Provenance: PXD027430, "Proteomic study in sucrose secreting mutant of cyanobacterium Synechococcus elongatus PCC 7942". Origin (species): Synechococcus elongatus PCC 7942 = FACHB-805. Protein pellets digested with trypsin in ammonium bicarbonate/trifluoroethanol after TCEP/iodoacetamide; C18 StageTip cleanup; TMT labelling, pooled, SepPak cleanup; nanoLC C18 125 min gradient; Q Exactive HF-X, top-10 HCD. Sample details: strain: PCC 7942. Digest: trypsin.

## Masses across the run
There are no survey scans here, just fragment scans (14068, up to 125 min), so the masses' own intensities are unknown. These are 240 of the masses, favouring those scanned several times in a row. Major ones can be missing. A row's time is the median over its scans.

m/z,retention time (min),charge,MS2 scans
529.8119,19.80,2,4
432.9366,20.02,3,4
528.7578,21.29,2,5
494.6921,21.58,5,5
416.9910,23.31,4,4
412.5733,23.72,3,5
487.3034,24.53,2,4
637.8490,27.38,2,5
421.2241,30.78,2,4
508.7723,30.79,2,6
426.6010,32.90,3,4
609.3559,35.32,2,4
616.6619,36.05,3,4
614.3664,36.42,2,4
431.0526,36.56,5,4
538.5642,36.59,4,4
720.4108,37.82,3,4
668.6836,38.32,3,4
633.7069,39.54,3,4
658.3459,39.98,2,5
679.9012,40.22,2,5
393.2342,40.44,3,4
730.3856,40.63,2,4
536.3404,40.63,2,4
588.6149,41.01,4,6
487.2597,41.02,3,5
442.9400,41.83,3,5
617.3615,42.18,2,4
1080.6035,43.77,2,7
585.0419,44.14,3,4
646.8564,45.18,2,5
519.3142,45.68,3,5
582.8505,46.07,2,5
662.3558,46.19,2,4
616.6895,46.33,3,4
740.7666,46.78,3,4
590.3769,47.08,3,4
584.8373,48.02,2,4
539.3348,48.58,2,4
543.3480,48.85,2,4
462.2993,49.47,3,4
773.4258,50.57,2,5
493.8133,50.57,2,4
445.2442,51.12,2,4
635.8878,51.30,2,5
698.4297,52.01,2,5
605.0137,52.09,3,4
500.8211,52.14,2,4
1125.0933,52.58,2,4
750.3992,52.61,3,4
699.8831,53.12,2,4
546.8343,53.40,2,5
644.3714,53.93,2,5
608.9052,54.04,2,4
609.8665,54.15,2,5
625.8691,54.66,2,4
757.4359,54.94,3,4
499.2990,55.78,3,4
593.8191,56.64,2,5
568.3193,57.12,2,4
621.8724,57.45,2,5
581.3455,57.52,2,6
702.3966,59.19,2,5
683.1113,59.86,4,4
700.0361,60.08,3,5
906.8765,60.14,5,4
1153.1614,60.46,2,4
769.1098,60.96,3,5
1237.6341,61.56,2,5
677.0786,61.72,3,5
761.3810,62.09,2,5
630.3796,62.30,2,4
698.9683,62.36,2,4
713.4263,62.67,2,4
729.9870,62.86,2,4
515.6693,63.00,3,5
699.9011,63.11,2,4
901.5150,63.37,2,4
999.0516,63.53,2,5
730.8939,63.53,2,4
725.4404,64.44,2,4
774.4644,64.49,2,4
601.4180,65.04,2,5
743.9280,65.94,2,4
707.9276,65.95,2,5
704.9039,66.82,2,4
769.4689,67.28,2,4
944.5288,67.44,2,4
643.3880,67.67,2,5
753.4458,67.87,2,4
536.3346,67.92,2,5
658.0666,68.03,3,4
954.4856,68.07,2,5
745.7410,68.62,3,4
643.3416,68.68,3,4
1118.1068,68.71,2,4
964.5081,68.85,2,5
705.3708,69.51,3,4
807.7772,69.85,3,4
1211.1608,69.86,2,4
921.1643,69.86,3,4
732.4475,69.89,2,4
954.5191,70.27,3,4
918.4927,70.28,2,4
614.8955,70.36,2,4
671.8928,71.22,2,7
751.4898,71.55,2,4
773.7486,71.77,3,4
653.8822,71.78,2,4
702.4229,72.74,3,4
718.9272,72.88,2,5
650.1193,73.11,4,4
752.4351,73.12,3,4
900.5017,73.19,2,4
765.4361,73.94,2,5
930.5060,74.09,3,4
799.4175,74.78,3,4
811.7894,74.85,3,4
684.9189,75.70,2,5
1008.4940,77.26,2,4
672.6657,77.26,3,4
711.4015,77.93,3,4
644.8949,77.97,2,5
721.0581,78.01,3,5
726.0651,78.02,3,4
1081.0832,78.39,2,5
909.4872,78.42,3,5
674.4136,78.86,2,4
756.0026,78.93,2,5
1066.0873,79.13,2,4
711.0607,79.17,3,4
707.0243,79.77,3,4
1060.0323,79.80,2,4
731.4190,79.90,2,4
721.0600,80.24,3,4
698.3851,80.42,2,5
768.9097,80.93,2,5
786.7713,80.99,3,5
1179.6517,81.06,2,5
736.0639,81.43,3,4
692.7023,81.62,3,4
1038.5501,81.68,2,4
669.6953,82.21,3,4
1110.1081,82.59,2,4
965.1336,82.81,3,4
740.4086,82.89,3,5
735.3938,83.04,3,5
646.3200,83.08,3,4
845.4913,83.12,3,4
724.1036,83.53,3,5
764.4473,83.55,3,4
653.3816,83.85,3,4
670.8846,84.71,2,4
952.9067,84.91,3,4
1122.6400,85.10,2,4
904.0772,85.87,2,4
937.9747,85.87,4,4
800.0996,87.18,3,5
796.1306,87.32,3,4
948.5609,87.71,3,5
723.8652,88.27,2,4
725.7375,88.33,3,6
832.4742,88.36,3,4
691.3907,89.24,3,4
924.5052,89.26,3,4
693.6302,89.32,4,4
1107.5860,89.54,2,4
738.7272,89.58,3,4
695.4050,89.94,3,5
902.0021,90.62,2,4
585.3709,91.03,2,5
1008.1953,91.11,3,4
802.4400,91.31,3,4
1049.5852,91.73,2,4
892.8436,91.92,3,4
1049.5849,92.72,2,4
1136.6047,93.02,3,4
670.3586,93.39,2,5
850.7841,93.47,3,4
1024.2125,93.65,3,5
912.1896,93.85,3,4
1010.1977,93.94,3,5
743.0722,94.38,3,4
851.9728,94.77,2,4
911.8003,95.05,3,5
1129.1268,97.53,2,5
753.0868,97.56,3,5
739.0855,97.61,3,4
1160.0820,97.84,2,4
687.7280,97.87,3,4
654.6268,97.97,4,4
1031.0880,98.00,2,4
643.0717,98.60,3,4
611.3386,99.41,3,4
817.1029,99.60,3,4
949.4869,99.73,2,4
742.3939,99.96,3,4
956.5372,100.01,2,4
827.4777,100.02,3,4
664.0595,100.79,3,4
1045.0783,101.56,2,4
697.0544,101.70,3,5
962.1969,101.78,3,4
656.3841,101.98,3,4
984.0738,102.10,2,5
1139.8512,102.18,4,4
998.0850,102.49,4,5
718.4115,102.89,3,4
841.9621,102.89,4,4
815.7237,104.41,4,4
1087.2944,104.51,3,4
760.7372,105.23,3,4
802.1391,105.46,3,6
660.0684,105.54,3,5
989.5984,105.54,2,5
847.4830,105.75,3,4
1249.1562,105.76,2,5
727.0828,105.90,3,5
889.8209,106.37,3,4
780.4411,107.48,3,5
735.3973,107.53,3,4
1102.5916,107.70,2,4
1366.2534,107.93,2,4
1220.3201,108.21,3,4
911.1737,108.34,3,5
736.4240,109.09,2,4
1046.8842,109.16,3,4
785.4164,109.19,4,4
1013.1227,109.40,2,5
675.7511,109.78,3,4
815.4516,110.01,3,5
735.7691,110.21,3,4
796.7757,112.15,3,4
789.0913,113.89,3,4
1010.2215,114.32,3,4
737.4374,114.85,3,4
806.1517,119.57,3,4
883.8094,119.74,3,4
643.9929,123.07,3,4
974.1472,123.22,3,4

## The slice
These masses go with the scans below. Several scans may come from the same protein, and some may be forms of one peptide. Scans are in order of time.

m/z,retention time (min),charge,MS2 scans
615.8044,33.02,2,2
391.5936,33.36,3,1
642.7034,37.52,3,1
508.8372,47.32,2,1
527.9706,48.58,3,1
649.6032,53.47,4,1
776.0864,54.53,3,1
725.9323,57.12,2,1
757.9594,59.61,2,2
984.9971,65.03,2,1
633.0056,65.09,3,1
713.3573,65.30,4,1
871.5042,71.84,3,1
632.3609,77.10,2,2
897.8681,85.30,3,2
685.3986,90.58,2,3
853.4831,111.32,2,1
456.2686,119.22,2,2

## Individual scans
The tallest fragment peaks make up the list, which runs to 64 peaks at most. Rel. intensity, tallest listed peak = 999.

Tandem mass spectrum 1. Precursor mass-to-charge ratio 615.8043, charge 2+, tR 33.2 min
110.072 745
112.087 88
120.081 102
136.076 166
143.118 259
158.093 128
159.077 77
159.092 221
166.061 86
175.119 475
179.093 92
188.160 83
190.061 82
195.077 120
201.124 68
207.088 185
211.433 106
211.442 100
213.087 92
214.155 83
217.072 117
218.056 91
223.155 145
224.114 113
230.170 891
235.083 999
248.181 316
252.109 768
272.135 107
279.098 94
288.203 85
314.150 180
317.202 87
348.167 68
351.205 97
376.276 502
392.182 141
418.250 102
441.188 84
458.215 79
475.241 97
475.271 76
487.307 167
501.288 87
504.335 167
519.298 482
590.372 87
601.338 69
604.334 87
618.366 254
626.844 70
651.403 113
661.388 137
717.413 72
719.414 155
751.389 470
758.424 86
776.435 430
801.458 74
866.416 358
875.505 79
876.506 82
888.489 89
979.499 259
Peptide candidates: no confident match

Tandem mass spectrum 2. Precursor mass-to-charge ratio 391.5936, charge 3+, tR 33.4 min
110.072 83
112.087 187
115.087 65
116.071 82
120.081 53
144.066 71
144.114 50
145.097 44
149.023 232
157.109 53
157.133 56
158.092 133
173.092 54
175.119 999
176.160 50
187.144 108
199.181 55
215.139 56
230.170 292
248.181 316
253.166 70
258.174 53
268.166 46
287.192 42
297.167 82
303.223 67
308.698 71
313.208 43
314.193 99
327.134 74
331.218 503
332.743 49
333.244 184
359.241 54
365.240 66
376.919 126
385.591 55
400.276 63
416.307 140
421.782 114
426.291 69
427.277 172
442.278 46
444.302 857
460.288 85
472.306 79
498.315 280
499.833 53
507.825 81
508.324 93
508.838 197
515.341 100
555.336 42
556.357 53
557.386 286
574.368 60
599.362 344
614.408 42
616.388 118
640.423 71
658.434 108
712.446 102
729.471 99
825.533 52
Peptide candidates: {"(tmt)-TLLTAIRR": 0.99}
Explained peaks: 175.119 is y(1) | 515.341 is y(4) | 258.174 is y(4) 2+ | 616.388 is y(5) | 308.698 is y(5) 2+ | 365.240 is y(6) 2+ | 421.782 is y(7) 2+ | 331.218 is b(1) | 444.302 is b(2) | 557.386 is b(3) | 658.434 is b(4) | 729.471 is b(5) | 499.833 is b(7) 2+ | 157.109 is y(1)-H2O | 158.092 is y(1)-NH3 | 313.208 is y(2)-H2O | 314.193 is y(2)-NH3 | 427.277 is y(3)-NH3 | 498.315 is y(4)-NH3 | 599.362 is y(5)-NH3 | 712.446 is y(6)-NH3 | 825.533 is y(7)-NH3 | 426.291 is b(2)-H2O | 640.423 is b(4)-H2O | 303.223 is a(1) | 416.307 is a(2) | 385.591 is prec-H2O 3+ | 145.097 is internal-TA-CO | 173.092 is internal-TA | 187.144 is internal-LT-CO | 215.139 is internal-LT | 442.278 is internal-TAIR | 112.087 is imm(R-NH3) | 230.170 is cleaved tag

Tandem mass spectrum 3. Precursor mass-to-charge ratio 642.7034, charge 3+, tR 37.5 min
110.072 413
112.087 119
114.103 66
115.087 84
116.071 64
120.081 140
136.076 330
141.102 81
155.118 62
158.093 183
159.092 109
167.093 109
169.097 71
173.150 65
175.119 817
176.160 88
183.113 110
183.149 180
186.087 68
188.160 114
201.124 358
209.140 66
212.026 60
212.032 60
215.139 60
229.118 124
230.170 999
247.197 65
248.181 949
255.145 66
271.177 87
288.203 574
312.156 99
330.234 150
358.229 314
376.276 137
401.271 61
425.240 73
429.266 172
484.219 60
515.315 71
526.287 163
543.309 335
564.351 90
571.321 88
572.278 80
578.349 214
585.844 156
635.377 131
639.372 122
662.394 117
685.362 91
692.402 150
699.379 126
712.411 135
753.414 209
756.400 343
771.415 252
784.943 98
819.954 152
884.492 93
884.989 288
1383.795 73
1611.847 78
Peptide candidates: {"(tmt)-QANPTGK(tmt)PAWELR": 0.99}
Explained peaks: 175.119 is y(1) | 288.203 is y(2) | 771.415 is y(6) | 1383.795 is y(10) | 692.402 is y(10) 2+ | 784.943 is y(12) 2+ | 358.229 is b(1) | 429.266 is b(2) | 543.309 is b(3) | 578.349 is b(7) 2+ | 662.394 is b(9) 2+ | 819.954 is b(11) 2+ | 158.093 is y(1)-NH3 | 271.177 is y(2)-NH3 | 526.287 is b(3)-NH3 | 330.234 is a(1) | 401.271 is a(2) | 515.315 is a(3) | 484.219 is internal-PAWE | 112.087 is imm(R-NH3) | 159.092 is imm(W) | 230.170 is cleaved tag

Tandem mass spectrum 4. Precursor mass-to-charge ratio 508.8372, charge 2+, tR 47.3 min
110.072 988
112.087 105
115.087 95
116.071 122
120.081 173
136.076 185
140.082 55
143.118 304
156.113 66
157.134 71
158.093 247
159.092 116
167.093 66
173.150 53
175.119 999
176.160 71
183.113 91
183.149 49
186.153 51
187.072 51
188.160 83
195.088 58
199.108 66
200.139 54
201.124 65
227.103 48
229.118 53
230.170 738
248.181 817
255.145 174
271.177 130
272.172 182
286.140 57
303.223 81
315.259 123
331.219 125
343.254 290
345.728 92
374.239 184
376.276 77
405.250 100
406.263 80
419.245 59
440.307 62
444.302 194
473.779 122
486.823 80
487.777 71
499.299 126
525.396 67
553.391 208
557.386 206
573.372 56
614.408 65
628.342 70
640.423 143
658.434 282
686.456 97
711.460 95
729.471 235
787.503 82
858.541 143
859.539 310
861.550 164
Relative to scan 2, this peptide measures about 156.10 Da lighter. Shared peaks include that scan's b(1), b(2), b(3), b(4), b(5) and y(1).
Peptide candidates: {"(tmt)-TLLTAIR": 0.99}
Explained peaks: 175.119 is y(1) | 573.372 is y(5) | 686.456 is y(6) | 331.219 is b(1) | 444.302 is b(2) | 557.386 is b(3) | 658.434 is b(4) | 729.471 is b(5) | 158.093 is y(1)-NH3 | 271.177 is y(2)-NH3 | 640.423 is b(4)-H2O | 711.460 is b(5)-H2O | 303.223 is a(1) | 112.087 is imm(R-NH3) | 230.170 is cleaved tag

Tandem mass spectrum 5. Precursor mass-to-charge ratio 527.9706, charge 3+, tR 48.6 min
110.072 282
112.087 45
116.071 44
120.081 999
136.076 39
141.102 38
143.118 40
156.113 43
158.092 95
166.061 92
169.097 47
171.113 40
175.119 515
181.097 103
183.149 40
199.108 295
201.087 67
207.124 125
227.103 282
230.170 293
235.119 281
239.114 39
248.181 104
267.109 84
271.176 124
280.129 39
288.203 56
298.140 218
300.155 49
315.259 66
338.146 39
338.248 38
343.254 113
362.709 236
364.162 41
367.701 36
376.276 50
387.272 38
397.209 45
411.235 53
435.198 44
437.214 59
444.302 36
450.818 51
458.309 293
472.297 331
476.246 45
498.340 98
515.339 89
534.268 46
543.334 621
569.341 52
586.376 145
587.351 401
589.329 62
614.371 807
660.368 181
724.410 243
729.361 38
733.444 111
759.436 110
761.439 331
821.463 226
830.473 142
Peptide candidates: {"(tmt)-LEAAFPHEAVIR": 0.99}
Explained peaks: 175.119 is y(1) | 288.203 is y(2) | 387.272 is y(3) | 458.309 is y(4) | 587.351 is y(5) | 724.410 is y(6) | 362.709 is y(6) 2+ | 821.463 is y(7) | 411.235 is y(7) 2+ | 343.254 is b(1) | 472.297 is b(2) | 543.334 is b(3) | 614.371 is b(4) | 761.439 is b(5) | 158.092 is y(1)-NH3 | 271.176 is y(2)-NH3 | 569.341 is y(5)-H2O | 315.259 is a(1) | 444.302 is a(2) | 515.339 is a(3) | 586.376 is a(4) | 733.444 is a(5) | 143.118 is internal-AV-CO | 171.113 is internal-AV | 201.087 is internal-EA | 207.124 is internal-PH-CO | 235.119 is internal-PH | 239.114 is internal-HE-CO | 267.109 is internal-HE | 300.155 is internal-EAV | 338.146 is internal-HEA | 364.162 is internal-PHE | 435.198 is internal-PHEA | 437.214 is internal-HEAV | 534.268 is internal-PHEAV | 110.072 is imm(H) | 112.087 is imm(R-NH3) | 120.081 is imm(F) | 230.170 is cleaved tag

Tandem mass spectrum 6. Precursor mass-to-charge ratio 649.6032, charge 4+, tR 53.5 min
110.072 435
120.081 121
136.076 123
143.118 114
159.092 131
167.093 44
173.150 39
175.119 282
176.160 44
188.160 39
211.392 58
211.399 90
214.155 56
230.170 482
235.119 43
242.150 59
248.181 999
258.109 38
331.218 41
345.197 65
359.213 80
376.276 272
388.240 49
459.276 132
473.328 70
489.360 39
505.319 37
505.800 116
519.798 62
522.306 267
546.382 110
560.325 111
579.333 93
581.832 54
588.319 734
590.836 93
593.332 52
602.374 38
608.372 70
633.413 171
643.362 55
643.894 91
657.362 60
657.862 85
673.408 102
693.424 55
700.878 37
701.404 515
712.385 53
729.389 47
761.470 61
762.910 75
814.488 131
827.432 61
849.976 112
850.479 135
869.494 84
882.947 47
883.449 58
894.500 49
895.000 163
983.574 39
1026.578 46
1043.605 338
Peptide candidates: {"(tmt)-GTAELLQETGWHPGELK(tmt)DR": 0.99}
Explained peaks: 175.119 is y(1) | 1043.605 is y(7) | 522.306 is y(7) 2+ | 590.836 is y(8) 2+ | 712.385 is y(10) 2+ | 762.910 is y(11) 2+ | 827.432 is y(12) 2+ | 388.240 is b(2) | 459.276 is b(3) | 588.319 is b(4) | 701.404 is b(5) | 814.488 is b(6) | 1026.578 is y(7)-NH3 | 581.832 is y(8)-H2O 2+ | 882.947 is y(13)-NH3 2+ | 560.325 is a(4) | 673.408 is a(5) | 214.155 is internal-LQ-CO | 235.119 is internal-HP | 242.150 is internal-LQ | 258.109 is internal-QE | 869.494 is internal-PGELK(tmt)D | 110.072 is imm(H) | 159.092 is imm(W) | 230.170 is cleaved tag | 883.449 is y(13)-NH3 2+ 13C

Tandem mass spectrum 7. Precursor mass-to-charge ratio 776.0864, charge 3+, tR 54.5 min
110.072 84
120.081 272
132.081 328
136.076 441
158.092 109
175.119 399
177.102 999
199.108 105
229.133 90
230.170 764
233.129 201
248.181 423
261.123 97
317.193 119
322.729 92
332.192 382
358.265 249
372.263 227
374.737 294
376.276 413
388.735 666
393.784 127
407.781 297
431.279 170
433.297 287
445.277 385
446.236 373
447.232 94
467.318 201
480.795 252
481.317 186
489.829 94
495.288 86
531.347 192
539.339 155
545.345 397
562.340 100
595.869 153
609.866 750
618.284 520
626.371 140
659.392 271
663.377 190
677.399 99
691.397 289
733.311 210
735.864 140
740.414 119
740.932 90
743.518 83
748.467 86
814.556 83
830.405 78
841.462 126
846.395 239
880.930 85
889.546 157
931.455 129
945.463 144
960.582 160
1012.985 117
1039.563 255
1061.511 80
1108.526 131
Peptide candidates: {"(tmt)-K(tmt)GVAFQEYVIDGDEAAR": 0.99}
Explained peaks: 175.119 is y(1) | 317.193 is y(3) | 446.236 is y(4) | 618.284 is y(6) | 733.311 is y(7) | 846.395 is y(8) | 945.463 is y(9) | 1108.526 is y(10) | 322.729 is b(2) 2+ | 743.518 is b(3) | 372.263 is b(3) 2+ | 814.556 is b(4) | 407.781 is b(4) 2+ | 481.317 is b(5) 2+ | 545.345 is b(6) 2+ | 609.866 is b(7) 2+ | 691.397 is b(8) 2+ | 740.932 is b(9) 2+ | 158.092 is y(1)-NH3 | 120.081 is imm(F) | 136.076 is imm(Y) | 230.170 is cleaved tag

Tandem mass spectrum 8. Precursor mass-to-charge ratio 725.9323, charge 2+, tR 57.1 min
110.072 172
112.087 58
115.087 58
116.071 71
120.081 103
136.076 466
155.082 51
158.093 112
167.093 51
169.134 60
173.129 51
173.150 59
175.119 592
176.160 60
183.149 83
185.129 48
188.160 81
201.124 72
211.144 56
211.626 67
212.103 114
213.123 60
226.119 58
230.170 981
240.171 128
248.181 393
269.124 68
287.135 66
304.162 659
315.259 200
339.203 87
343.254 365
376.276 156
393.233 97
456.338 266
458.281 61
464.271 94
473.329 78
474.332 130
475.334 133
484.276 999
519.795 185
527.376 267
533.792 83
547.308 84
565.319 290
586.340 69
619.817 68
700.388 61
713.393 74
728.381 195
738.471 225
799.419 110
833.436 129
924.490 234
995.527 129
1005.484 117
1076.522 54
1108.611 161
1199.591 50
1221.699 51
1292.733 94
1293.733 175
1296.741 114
Peptide candidates: {"(tmt)-LLAPNPLQAER": 0.99}
Explained peaks: 175.119 is y(1) | 304.162 is y(2) | 713.393 is y(6) | 924.490 is y(8) | 995.527 is y(9) | 1108.611 is y(10) | 343.254 is b(1) | 456.338 is b(2) | 527.376 is b(3) | 738.471 is b(5) | 158.093 is y(1)-NH3 | 287.135 is y(2)-NH3 | 315.259 is a(1) | 339.203 is internal-PLQ | 112.087 is imm(R-NH3) | 230.170 is cleaved tag

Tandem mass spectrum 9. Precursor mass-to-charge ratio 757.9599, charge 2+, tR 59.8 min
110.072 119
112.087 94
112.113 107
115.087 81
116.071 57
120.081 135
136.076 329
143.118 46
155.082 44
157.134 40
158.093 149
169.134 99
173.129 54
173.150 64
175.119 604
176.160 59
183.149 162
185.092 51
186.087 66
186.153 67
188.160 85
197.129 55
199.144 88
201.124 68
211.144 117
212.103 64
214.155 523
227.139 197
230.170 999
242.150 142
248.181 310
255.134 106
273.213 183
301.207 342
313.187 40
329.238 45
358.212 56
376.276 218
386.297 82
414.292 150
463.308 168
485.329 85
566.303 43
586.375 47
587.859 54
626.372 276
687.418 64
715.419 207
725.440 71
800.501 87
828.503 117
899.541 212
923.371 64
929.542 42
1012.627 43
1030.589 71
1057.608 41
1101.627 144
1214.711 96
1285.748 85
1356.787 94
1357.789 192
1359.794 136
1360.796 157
Peptide candidates: {"(tmt)-AIATELAIQTVR": 0.99}
Explained peaks: 175.119 is y(1) | 687.418 is y(6) | 800.501 is y(7) | 929.542 is y(8) | 1030.589 is y(9) | 1101.627 is y(10) | 1214.711 is y(11) | 301.207 is b(1) | 414.292 is b(2) | 485.329 is b(3) | 586.375 is b(4) | 715.419 is b(5) | 828.503 is b(6) | 899.541 is b(7) | 1012.627 is b(8) | 158.093 is y(1)-NH3 | 358.212 is y(3)-NH3 | 273.213 is a(1) | 386.297 is a(2) | 313.187 is internal-AIQ | 112.087 is imm(R-NH3) | 230.170 is cleaved tag

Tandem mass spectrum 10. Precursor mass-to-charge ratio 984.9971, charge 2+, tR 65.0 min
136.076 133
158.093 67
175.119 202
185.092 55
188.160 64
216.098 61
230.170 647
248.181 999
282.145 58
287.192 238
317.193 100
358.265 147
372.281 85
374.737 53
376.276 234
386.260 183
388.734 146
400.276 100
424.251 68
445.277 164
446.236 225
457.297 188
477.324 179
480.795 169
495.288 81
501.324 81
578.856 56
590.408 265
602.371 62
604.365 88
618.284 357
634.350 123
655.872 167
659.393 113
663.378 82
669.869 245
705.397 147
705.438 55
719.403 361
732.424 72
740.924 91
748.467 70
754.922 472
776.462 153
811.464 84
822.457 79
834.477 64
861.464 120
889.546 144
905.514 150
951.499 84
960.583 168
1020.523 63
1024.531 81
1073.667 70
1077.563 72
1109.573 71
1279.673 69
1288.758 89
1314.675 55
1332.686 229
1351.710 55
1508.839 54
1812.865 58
Against scan 7, this peptide measures about 357.26 Da lighter. The peaks in common include that scan's y(1), y(3), y(4) and y(6). Moved by the same mass: that scan's b(3) to 386.260 (b(2) here), b(4) to 457.297 (b(3) here).
Peptide candidates: {"(tmt)-GVAFQEYVIDGDEAAR": 0.99}
Explained peaks: 175.119 is y(1) | 317.193 is y(3) | 446.236 is y(4) | 618.284 is y(6) | 287.192 is b(1) | 386.260 is b(2) | 457.297 is b(3) | 604.365 is b(4) | 732.424 is b(5) | 861.464 is b(6) | 1024.531 is b(7) | 1351.710 is b(10) | 158.093 is y(1)-NH3 | 358.265 is a(2) | 136.076 is imm(Y) | 230.170 is cleaved tag

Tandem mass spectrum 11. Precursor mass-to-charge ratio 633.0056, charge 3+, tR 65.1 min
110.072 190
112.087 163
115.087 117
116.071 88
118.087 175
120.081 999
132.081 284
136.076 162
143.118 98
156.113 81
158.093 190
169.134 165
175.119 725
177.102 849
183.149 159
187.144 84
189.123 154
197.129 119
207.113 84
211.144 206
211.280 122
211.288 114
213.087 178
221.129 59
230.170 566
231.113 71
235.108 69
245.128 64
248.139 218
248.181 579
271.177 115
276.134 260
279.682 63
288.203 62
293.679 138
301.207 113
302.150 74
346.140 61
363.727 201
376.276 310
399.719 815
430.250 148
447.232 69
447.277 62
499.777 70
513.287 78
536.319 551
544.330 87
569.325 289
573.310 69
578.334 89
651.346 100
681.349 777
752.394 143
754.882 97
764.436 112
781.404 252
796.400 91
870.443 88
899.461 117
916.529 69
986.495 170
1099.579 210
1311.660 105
Peptide candidates: {"(tmt)-AERPDLSFTDFTLR": 0.99}
Explained peaks: 175.119 is y(1) | 288.203 is y(2) | 536.319 is y(4) | 651.346 is y(5) | 752.394 is y(6) | 899.461 is y(7) | 986.495 is y(8) | 1099.579 is y(9) | 1311.660 is y(11) | 301.207 is b(1) | 430.250 is b(2) | 293.679 is b(3) 2+ | 399.719 is b(5) 2+ | 499.777 is b(7) 2+ | 573.310 is b(8) 2+ | 681.349 is b(10) 2+ | 754.882 is b(11) 2+ | 158.093 is y(1)-NH3 | 271.177 is y(2)-NH3 | 569.325 is b(3)-NH3 | 781.404 is b(5)-NH3 | 796.400 is b(12)-H2O 2+ | 207.113 is internal-SF-CO | 213.087 is internal-PD | 235.108 is internal-SF | 112.087 is imm(R-NH3) | 120.081 is imm(F) | 230.170 is cleaved tag

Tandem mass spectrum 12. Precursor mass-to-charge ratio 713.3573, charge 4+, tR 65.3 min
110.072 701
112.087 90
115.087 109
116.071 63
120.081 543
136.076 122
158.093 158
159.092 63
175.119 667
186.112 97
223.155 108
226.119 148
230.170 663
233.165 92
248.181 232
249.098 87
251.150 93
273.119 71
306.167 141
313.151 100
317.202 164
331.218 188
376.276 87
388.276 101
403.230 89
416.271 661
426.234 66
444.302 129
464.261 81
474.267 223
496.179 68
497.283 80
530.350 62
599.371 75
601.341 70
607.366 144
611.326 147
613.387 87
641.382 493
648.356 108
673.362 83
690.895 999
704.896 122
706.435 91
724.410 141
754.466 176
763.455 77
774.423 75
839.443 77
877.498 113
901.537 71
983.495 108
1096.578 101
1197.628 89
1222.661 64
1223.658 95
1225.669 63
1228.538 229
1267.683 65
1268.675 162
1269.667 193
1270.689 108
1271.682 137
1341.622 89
Peptide candidates: {"(tmt)-SVPQIFIDDQHIGGC(cam)DDLHALDR": 0.99}
Explained peaks: 175.119 is y(1) | 403.230 is y(3) | 474.267 is y(4) | 611.326 is y(5) | 306.167 is y(5) 2+ | 724.410 is y(6) | 839.443 is y(7) | 1228.538 is y(11) | 1341.622 is y(12) | 317.202 is b(1) | 416.271 is b(2) | 641.382 is b(4) | 754.466 is b(5) | 901.537 is b(6) | 158.093 is y(1)-NH3 | 273.119 is y(2)-NH3 | 388.276 is a(2) | 613.387 is a(4) | 223.155 is internal-HI-CO | 226.119 is internal-PQ | 251.150 is internal-HI | 496.179 is internal-DDQH | 110.072 is imm(H) | 112.087 is imm(R-NH3) | 120.081 is imm(F) | 230.170 is cleaved tag

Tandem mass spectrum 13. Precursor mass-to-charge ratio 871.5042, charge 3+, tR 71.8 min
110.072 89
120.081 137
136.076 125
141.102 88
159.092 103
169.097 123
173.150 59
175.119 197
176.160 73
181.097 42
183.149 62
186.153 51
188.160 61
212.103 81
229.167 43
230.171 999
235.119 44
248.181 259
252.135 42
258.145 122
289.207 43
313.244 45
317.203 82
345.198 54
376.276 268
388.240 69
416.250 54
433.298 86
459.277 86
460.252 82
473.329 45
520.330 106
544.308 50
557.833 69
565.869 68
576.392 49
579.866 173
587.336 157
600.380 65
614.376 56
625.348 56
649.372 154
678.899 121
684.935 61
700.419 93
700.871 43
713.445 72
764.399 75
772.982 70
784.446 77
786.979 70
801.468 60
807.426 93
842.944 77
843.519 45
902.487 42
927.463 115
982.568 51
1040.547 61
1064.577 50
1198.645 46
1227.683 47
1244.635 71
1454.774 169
Peptide candidates: {"(tmt)-SAAQLTK(tmt)PLGFLYDESGK(tmt)": 0.99}
Explained peaks: 376.276 is y(1) | 433.298 is y(2) | 520.330 is y(3) | 649.372 is y(4) | 764.399 is y(5) | 927.463 is y(6) | 1040.547 is y(7) | 1244.635 is y(9) | 1454.774 is y(11) | 317.203 is b(1) | 388.240 is b(2) | 459.277 is b(3) | 587.336 is b(4) | 700.419 is b(5) | 801.468 is b(6) | 579.866 is b(7) 2+ | 684.935 is b(9) 2+ | 713.445 is b(10) 2+ | 786.979 is b(11) 2+ | 843.519 is b(12) 2+ | 982.568 is b(14) 2+ | 784.446 is b(6)-NH3 | 289.207 is a(1) | 120.081 is imm(F) | 136.076 is imm(Y) | 230.171 is cleaved tag

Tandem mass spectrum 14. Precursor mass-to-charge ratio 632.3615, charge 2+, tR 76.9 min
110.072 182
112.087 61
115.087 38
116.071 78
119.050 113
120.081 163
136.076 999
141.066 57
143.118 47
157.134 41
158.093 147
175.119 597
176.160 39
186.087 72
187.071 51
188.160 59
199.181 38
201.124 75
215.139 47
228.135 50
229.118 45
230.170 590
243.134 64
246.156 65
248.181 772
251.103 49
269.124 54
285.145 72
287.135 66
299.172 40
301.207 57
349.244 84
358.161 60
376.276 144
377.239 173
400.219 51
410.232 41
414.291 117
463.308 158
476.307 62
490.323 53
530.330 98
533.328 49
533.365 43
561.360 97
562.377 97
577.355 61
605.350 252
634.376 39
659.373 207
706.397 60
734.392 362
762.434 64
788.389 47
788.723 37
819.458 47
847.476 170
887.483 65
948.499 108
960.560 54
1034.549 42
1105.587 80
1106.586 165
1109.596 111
Peptide candidates: {"(tmt)-FLDEILER": 0.99}
Explained peaks: 175.119 is y(1) | 530.330 is y(4) | 659.373 is y(5) | 887.483 is y(7) | 377.239 is b(1) | 490.323 is b(2) | 605.350 is b(3) | 734.392 is b(4) | 847.476 is b(5) | 960.560 is b(6) | 158.093 is y(1)-NH3 | 287.135 is y(2)-NH3 | 400.219 is y(3)-NH3 | 349.244 is a(1) | 577.355 is a(3) | 706.397 is a(4) | 358.161 is internal-LDE | 112.087 is imm(R-NH3) | 120.081 is imm(F) | 230.170 is cleaved tag

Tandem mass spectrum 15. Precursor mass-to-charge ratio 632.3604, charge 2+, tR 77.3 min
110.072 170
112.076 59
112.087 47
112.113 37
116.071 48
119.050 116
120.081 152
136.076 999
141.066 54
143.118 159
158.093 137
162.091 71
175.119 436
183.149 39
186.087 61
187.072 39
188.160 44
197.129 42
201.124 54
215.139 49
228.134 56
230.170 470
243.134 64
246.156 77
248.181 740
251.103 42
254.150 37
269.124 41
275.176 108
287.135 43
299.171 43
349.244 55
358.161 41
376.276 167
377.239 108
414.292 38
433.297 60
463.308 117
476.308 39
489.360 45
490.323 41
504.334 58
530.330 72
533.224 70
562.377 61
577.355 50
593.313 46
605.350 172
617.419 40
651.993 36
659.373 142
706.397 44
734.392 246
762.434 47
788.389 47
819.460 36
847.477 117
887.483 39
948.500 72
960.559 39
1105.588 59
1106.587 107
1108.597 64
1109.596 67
Same precursor as scan 14 and at about the same time. Shared peaks include that scan's b(3), b(4), b(5), b(6), y(1), y(4), y(5) and y(7).
Peptide candidates: {"(tmt)-FLDEILER": 0.99}
Explained peaks: 175.119 is y(1) | 530.330 is y(4) | 659.373 is y(5) | 887.483 is y(7) | 377.239 is b(1) | 490.323 is b(2) | 605.350 is b(3) | 734.392 is b(4) | 847.477 is b(5) | 960.559 is b(6) | 158.093 is y(1)-NH3 | 287.135 is y(2)-NH3 | 349.244 is a(1) | 577.355 is a(3) | 706.397 is a(4) | 358.161 is internal-LDE | 112.087 is imm(R-NH3) | 120.081 is imm(F) | 230.170 is cleaved tag

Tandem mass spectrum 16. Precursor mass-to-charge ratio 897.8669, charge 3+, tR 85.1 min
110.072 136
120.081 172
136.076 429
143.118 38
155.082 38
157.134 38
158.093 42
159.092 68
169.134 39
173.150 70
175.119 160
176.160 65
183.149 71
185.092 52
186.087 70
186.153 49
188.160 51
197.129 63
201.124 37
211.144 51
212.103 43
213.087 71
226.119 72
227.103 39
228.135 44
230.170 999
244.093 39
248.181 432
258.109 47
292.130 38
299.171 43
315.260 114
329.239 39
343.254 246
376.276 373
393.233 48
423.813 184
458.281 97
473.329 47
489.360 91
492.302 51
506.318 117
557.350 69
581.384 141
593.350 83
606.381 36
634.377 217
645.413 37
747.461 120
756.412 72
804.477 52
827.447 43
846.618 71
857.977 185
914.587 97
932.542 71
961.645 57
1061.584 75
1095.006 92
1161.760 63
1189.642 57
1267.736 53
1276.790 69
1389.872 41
Peptide candidates: {"(tmt)-LYQLGQEQLLDSIDK(tmt)LK(tmt)": 0.99}
Explained peaks: 376.276 is y(1) | 489.360 is y(2) | 846.618 is y(3) | 423.813 is y(3) 2+ | 961.645 is y(4) | 1161.760 is y(6) | 581.384 is y(6) 2+ | 1276.790 is y(7) | 1389.872 is y(8) | 343.254 is b(1) | 506.318 is b(2) | 634.377 is b(3) | 747.461 is b(4) | 804.477 is b(5) | 932.542 is b(6) | 1061.584 is b(7) | 1189.642 is b(8) | 315.260 is a(1) | 606.381 is a(3) | 299.171 is internal-QLG | 136.076 is imm(Y) | 230.170 is cleaved tag

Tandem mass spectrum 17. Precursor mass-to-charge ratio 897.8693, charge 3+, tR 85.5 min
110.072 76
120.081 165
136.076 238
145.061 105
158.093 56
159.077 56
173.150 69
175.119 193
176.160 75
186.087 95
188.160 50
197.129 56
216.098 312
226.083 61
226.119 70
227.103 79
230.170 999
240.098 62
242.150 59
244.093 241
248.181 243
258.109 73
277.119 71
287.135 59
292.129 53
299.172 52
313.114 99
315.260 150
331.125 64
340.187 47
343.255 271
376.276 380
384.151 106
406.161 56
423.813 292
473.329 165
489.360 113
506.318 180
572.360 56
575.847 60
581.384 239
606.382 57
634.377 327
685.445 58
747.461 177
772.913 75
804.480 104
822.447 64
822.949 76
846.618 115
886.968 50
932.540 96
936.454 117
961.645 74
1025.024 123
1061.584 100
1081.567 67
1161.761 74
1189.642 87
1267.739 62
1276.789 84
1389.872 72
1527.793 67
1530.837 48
The same precursor as scan 16 and at about the same time. The peaks in common include scan 16's y(2), y(3), y(3) 2+, y(4), y(6), y(6) 2+, y(7) and y(8).
Peptide candidates: {"(tmt)-LYQLGQEQLLDSIDK(tmt)LK(tmt)": 0.99}
Explained peaks: 376.276 is y(1) | 489.360 is y(2) | 846.618 is y(3) | 423.813 is y(3) 2+ | 961.645 is y(4) | 1161.761 is y(6) | 581.384 is y(6) 2+ | 1276.789 is y(7) | 1389.872 is y(8) | 343.255 is b(1) | 506.318 is b(2) | 634.377 is b(3) | 747.461 is b(4) | 804.480 is b(5) | 932.540 is b(6) | 1061.584 is b(7) | 1189.642 is b(8) | 1530.837 is b(11) | 315.260 is a(1) | 606.382 is a(3) | 158.093 is internal-GQ-CO | 186.087 is internal-GQ | 240.098 is internal-QE-H2O | 242.150 is internal-QL | 258.109 is internal-QE | 292.129 is internal-YQ | 299.172 is internal-QLG | 136.076 is imm(Y) | 230.170 is cleaved tag

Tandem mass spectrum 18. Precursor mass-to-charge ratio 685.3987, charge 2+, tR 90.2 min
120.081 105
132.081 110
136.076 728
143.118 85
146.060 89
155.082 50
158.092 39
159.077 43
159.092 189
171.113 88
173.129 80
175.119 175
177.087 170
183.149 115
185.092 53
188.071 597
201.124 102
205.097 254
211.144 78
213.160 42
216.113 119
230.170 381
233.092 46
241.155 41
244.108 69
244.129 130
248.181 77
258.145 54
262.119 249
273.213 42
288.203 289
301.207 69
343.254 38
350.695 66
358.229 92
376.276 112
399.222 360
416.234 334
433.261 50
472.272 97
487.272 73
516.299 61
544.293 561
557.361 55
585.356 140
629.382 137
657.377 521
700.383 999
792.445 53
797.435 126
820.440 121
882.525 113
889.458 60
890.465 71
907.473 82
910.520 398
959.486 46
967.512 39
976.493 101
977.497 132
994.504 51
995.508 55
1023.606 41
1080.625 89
Peptide candidates: {"(tmt)-QGGLDPLLGLSA": 0.99}
Explained peaks: 177.087 is y(2) | 358.229 is b(1) | 472.272 is b(3) | 585.356 is b(4) | 700.383 is b(5) | 797.435 is b(6) | 910.520 is b(7) | 1023.606 is b(8) | 1080.625 is b(9) | 159.077 is y(2)-H2O | 557.361 is a(4) | 882.525 is a(7) | 258.145 is internal-GLS | 230.170 is cleaved tag
Likely interfering peptide: (tmt)-ADQLYSSLGW [z=2] - 205.097 is y(1) | 262.119 is y(2) | 416.234 is b(2) | 544.293 is b(3) | 657.377 is b(4) | 820.440 is b(5) | 907.473 is b(6) | 994.504 is b(7)

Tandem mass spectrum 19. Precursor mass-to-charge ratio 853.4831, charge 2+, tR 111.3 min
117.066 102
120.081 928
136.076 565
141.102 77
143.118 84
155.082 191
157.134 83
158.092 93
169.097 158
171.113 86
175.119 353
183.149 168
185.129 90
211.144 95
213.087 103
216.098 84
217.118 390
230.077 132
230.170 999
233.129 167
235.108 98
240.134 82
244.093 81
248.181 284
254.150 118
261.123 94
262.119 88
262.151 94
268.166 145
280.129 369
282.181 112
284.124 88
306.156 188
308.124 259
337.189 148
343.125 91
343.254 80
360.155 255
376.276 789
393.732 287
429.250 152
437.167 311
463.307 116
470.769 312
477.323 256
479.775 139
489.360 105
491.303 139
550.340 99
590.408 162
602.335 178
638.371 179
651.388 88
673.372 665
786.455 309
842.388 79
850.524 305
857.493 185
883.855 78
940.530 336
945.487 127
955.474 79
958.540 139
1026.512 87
Peptide candidates: {"(tmt)-ATAEAIATFVATLPT": 0.90}
Explained peaks: 217.118 is y(2) | 602.335 is b(4) | 673.372 is b(5) | 786.455 is b(6) | 857.493 is b(7) | 958.540 is b(8) | 940.530 is b(8)-H2O | 120.081 is imm(F) | 230.170 is cleaved tag

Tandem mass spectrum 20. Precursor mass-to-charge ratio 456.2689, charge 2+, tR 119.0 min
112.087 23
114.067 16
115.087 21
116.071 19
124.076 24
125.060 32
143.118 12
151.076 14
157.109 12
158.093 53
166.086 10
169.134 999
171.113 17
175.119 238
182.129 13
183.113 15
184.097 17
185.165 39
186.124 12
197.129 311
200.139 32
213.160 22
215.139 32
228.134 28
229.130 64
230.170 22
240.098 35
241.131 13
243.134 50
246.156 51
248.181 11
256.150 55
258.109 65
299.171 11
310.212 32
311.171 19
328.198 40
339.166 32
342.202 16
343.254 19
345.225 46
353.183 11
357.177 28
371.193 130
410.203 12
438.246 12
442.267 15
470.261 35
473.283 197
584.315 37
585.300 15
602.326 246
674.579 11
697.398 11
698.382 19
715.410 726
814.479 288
Peptide candidates: no reliable match

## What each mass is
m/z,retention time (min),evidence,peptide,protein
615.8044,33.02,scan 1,unknown,-
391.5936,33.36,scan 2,(tmt)-TLLTAIRR,Diguanylate cyclase (GGDEF domain) (Q31NP1)
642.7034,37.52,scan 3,(tmt)-QANPTGK(tmt)PAWELR,LPS export ABC transporter periplasmic protein LptC (Q31P45)
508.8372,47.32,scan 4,(tmt)-TLLTAIR,Diguanylate cyclase (GGDEF domain) (Q31NP1)
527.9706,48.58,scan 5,(tmt)-LEAAFPHEAVIR,proC
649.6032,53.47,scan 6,(tmt)-GTAELLQETGWHPGELK(tmt)DR,proC
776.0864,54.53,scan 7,(tmt)-K(tmt)GVAFQEYVIDGDEAAR,Glutaredoxin (Q31KR6)
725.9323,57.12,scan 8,(tmt)-LLAPNPLQAER,LPS export ABC transporter periplasmic protein LptC (Q31P45)
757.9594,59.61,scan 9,(tmt)-AIATELAIQTVR,proC
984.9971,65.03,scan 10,(tmt)-GVAFQEYVIDGDEAAR,Glutaredoxin (Q31KR6)
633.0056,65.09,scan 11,(tmt)-AERPDLSFTDFTLR,LPS export ABC transporter periplasmic protein LptC (Q31P45)
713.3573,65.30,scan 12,(tmt)-SVPQIFIDDQHIGGC(cam)DDLHALDR,Glutaredoxin (Q31KR6)
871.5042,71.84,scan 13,(tmt)-SAAQLTK(tmt)PLGFLYDESGK(tmt),LPS export ABC transporter periplasmic protein LptC (Q31P45)
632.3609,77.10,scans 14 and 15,(tmt)-FLDEILER,Diguanylate cyclase (GGDEF domain) (Q31NP1)
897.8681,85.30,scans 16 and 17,(tmt)-LYQLGQEQLLDSIDK(tmt)LK(tmt),Diguanylate cyclase (GGDEF domain) (Q31NP1)
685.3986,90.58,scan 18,(tmt)-QGGLDPLLGLSA,Glutaredoxin (Q31KR6)
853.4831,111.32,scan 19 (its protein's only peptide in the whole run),(tmt)-ATAEAIATFVATLPT,2-hydroxy-6-oxohepta-24-dienoate hydrolase (Q31KV5) (rests on one peptide)
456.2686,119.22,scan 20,unknown,-

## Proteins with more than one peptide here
- Scans 2, 4, 14, 15, 16 and 17: 4 peptides of Diguanylate cyclase (GGDEF domain) (Synpcc7942_1298, Q31NP1). These scans cover residues 106-122 and 419-434 of its 576 residues.
- Scans 3, 8, 11 and 13: 4 peptides of LPS export ABC transporter periplasmic protein LptC (Synpcc7942_1144, Q31P45). These scans cover residues 33-59, 70-87 and 201-211 of its 343 residues.
- Scans 5, 6 and 9: 3 peptides of Pyrroline-5-carboxylate reductase (proC, Q31LI1). These scans cover residues 103-114 and 195-225 of its 264 residues.
- Scans 7, 10, 12 and 18: 4 peptides of Glutaredoxin (Synpcc7942_2323, Q31KR6). These scans cover residues 25-41 and 53-87 of its 87 residues.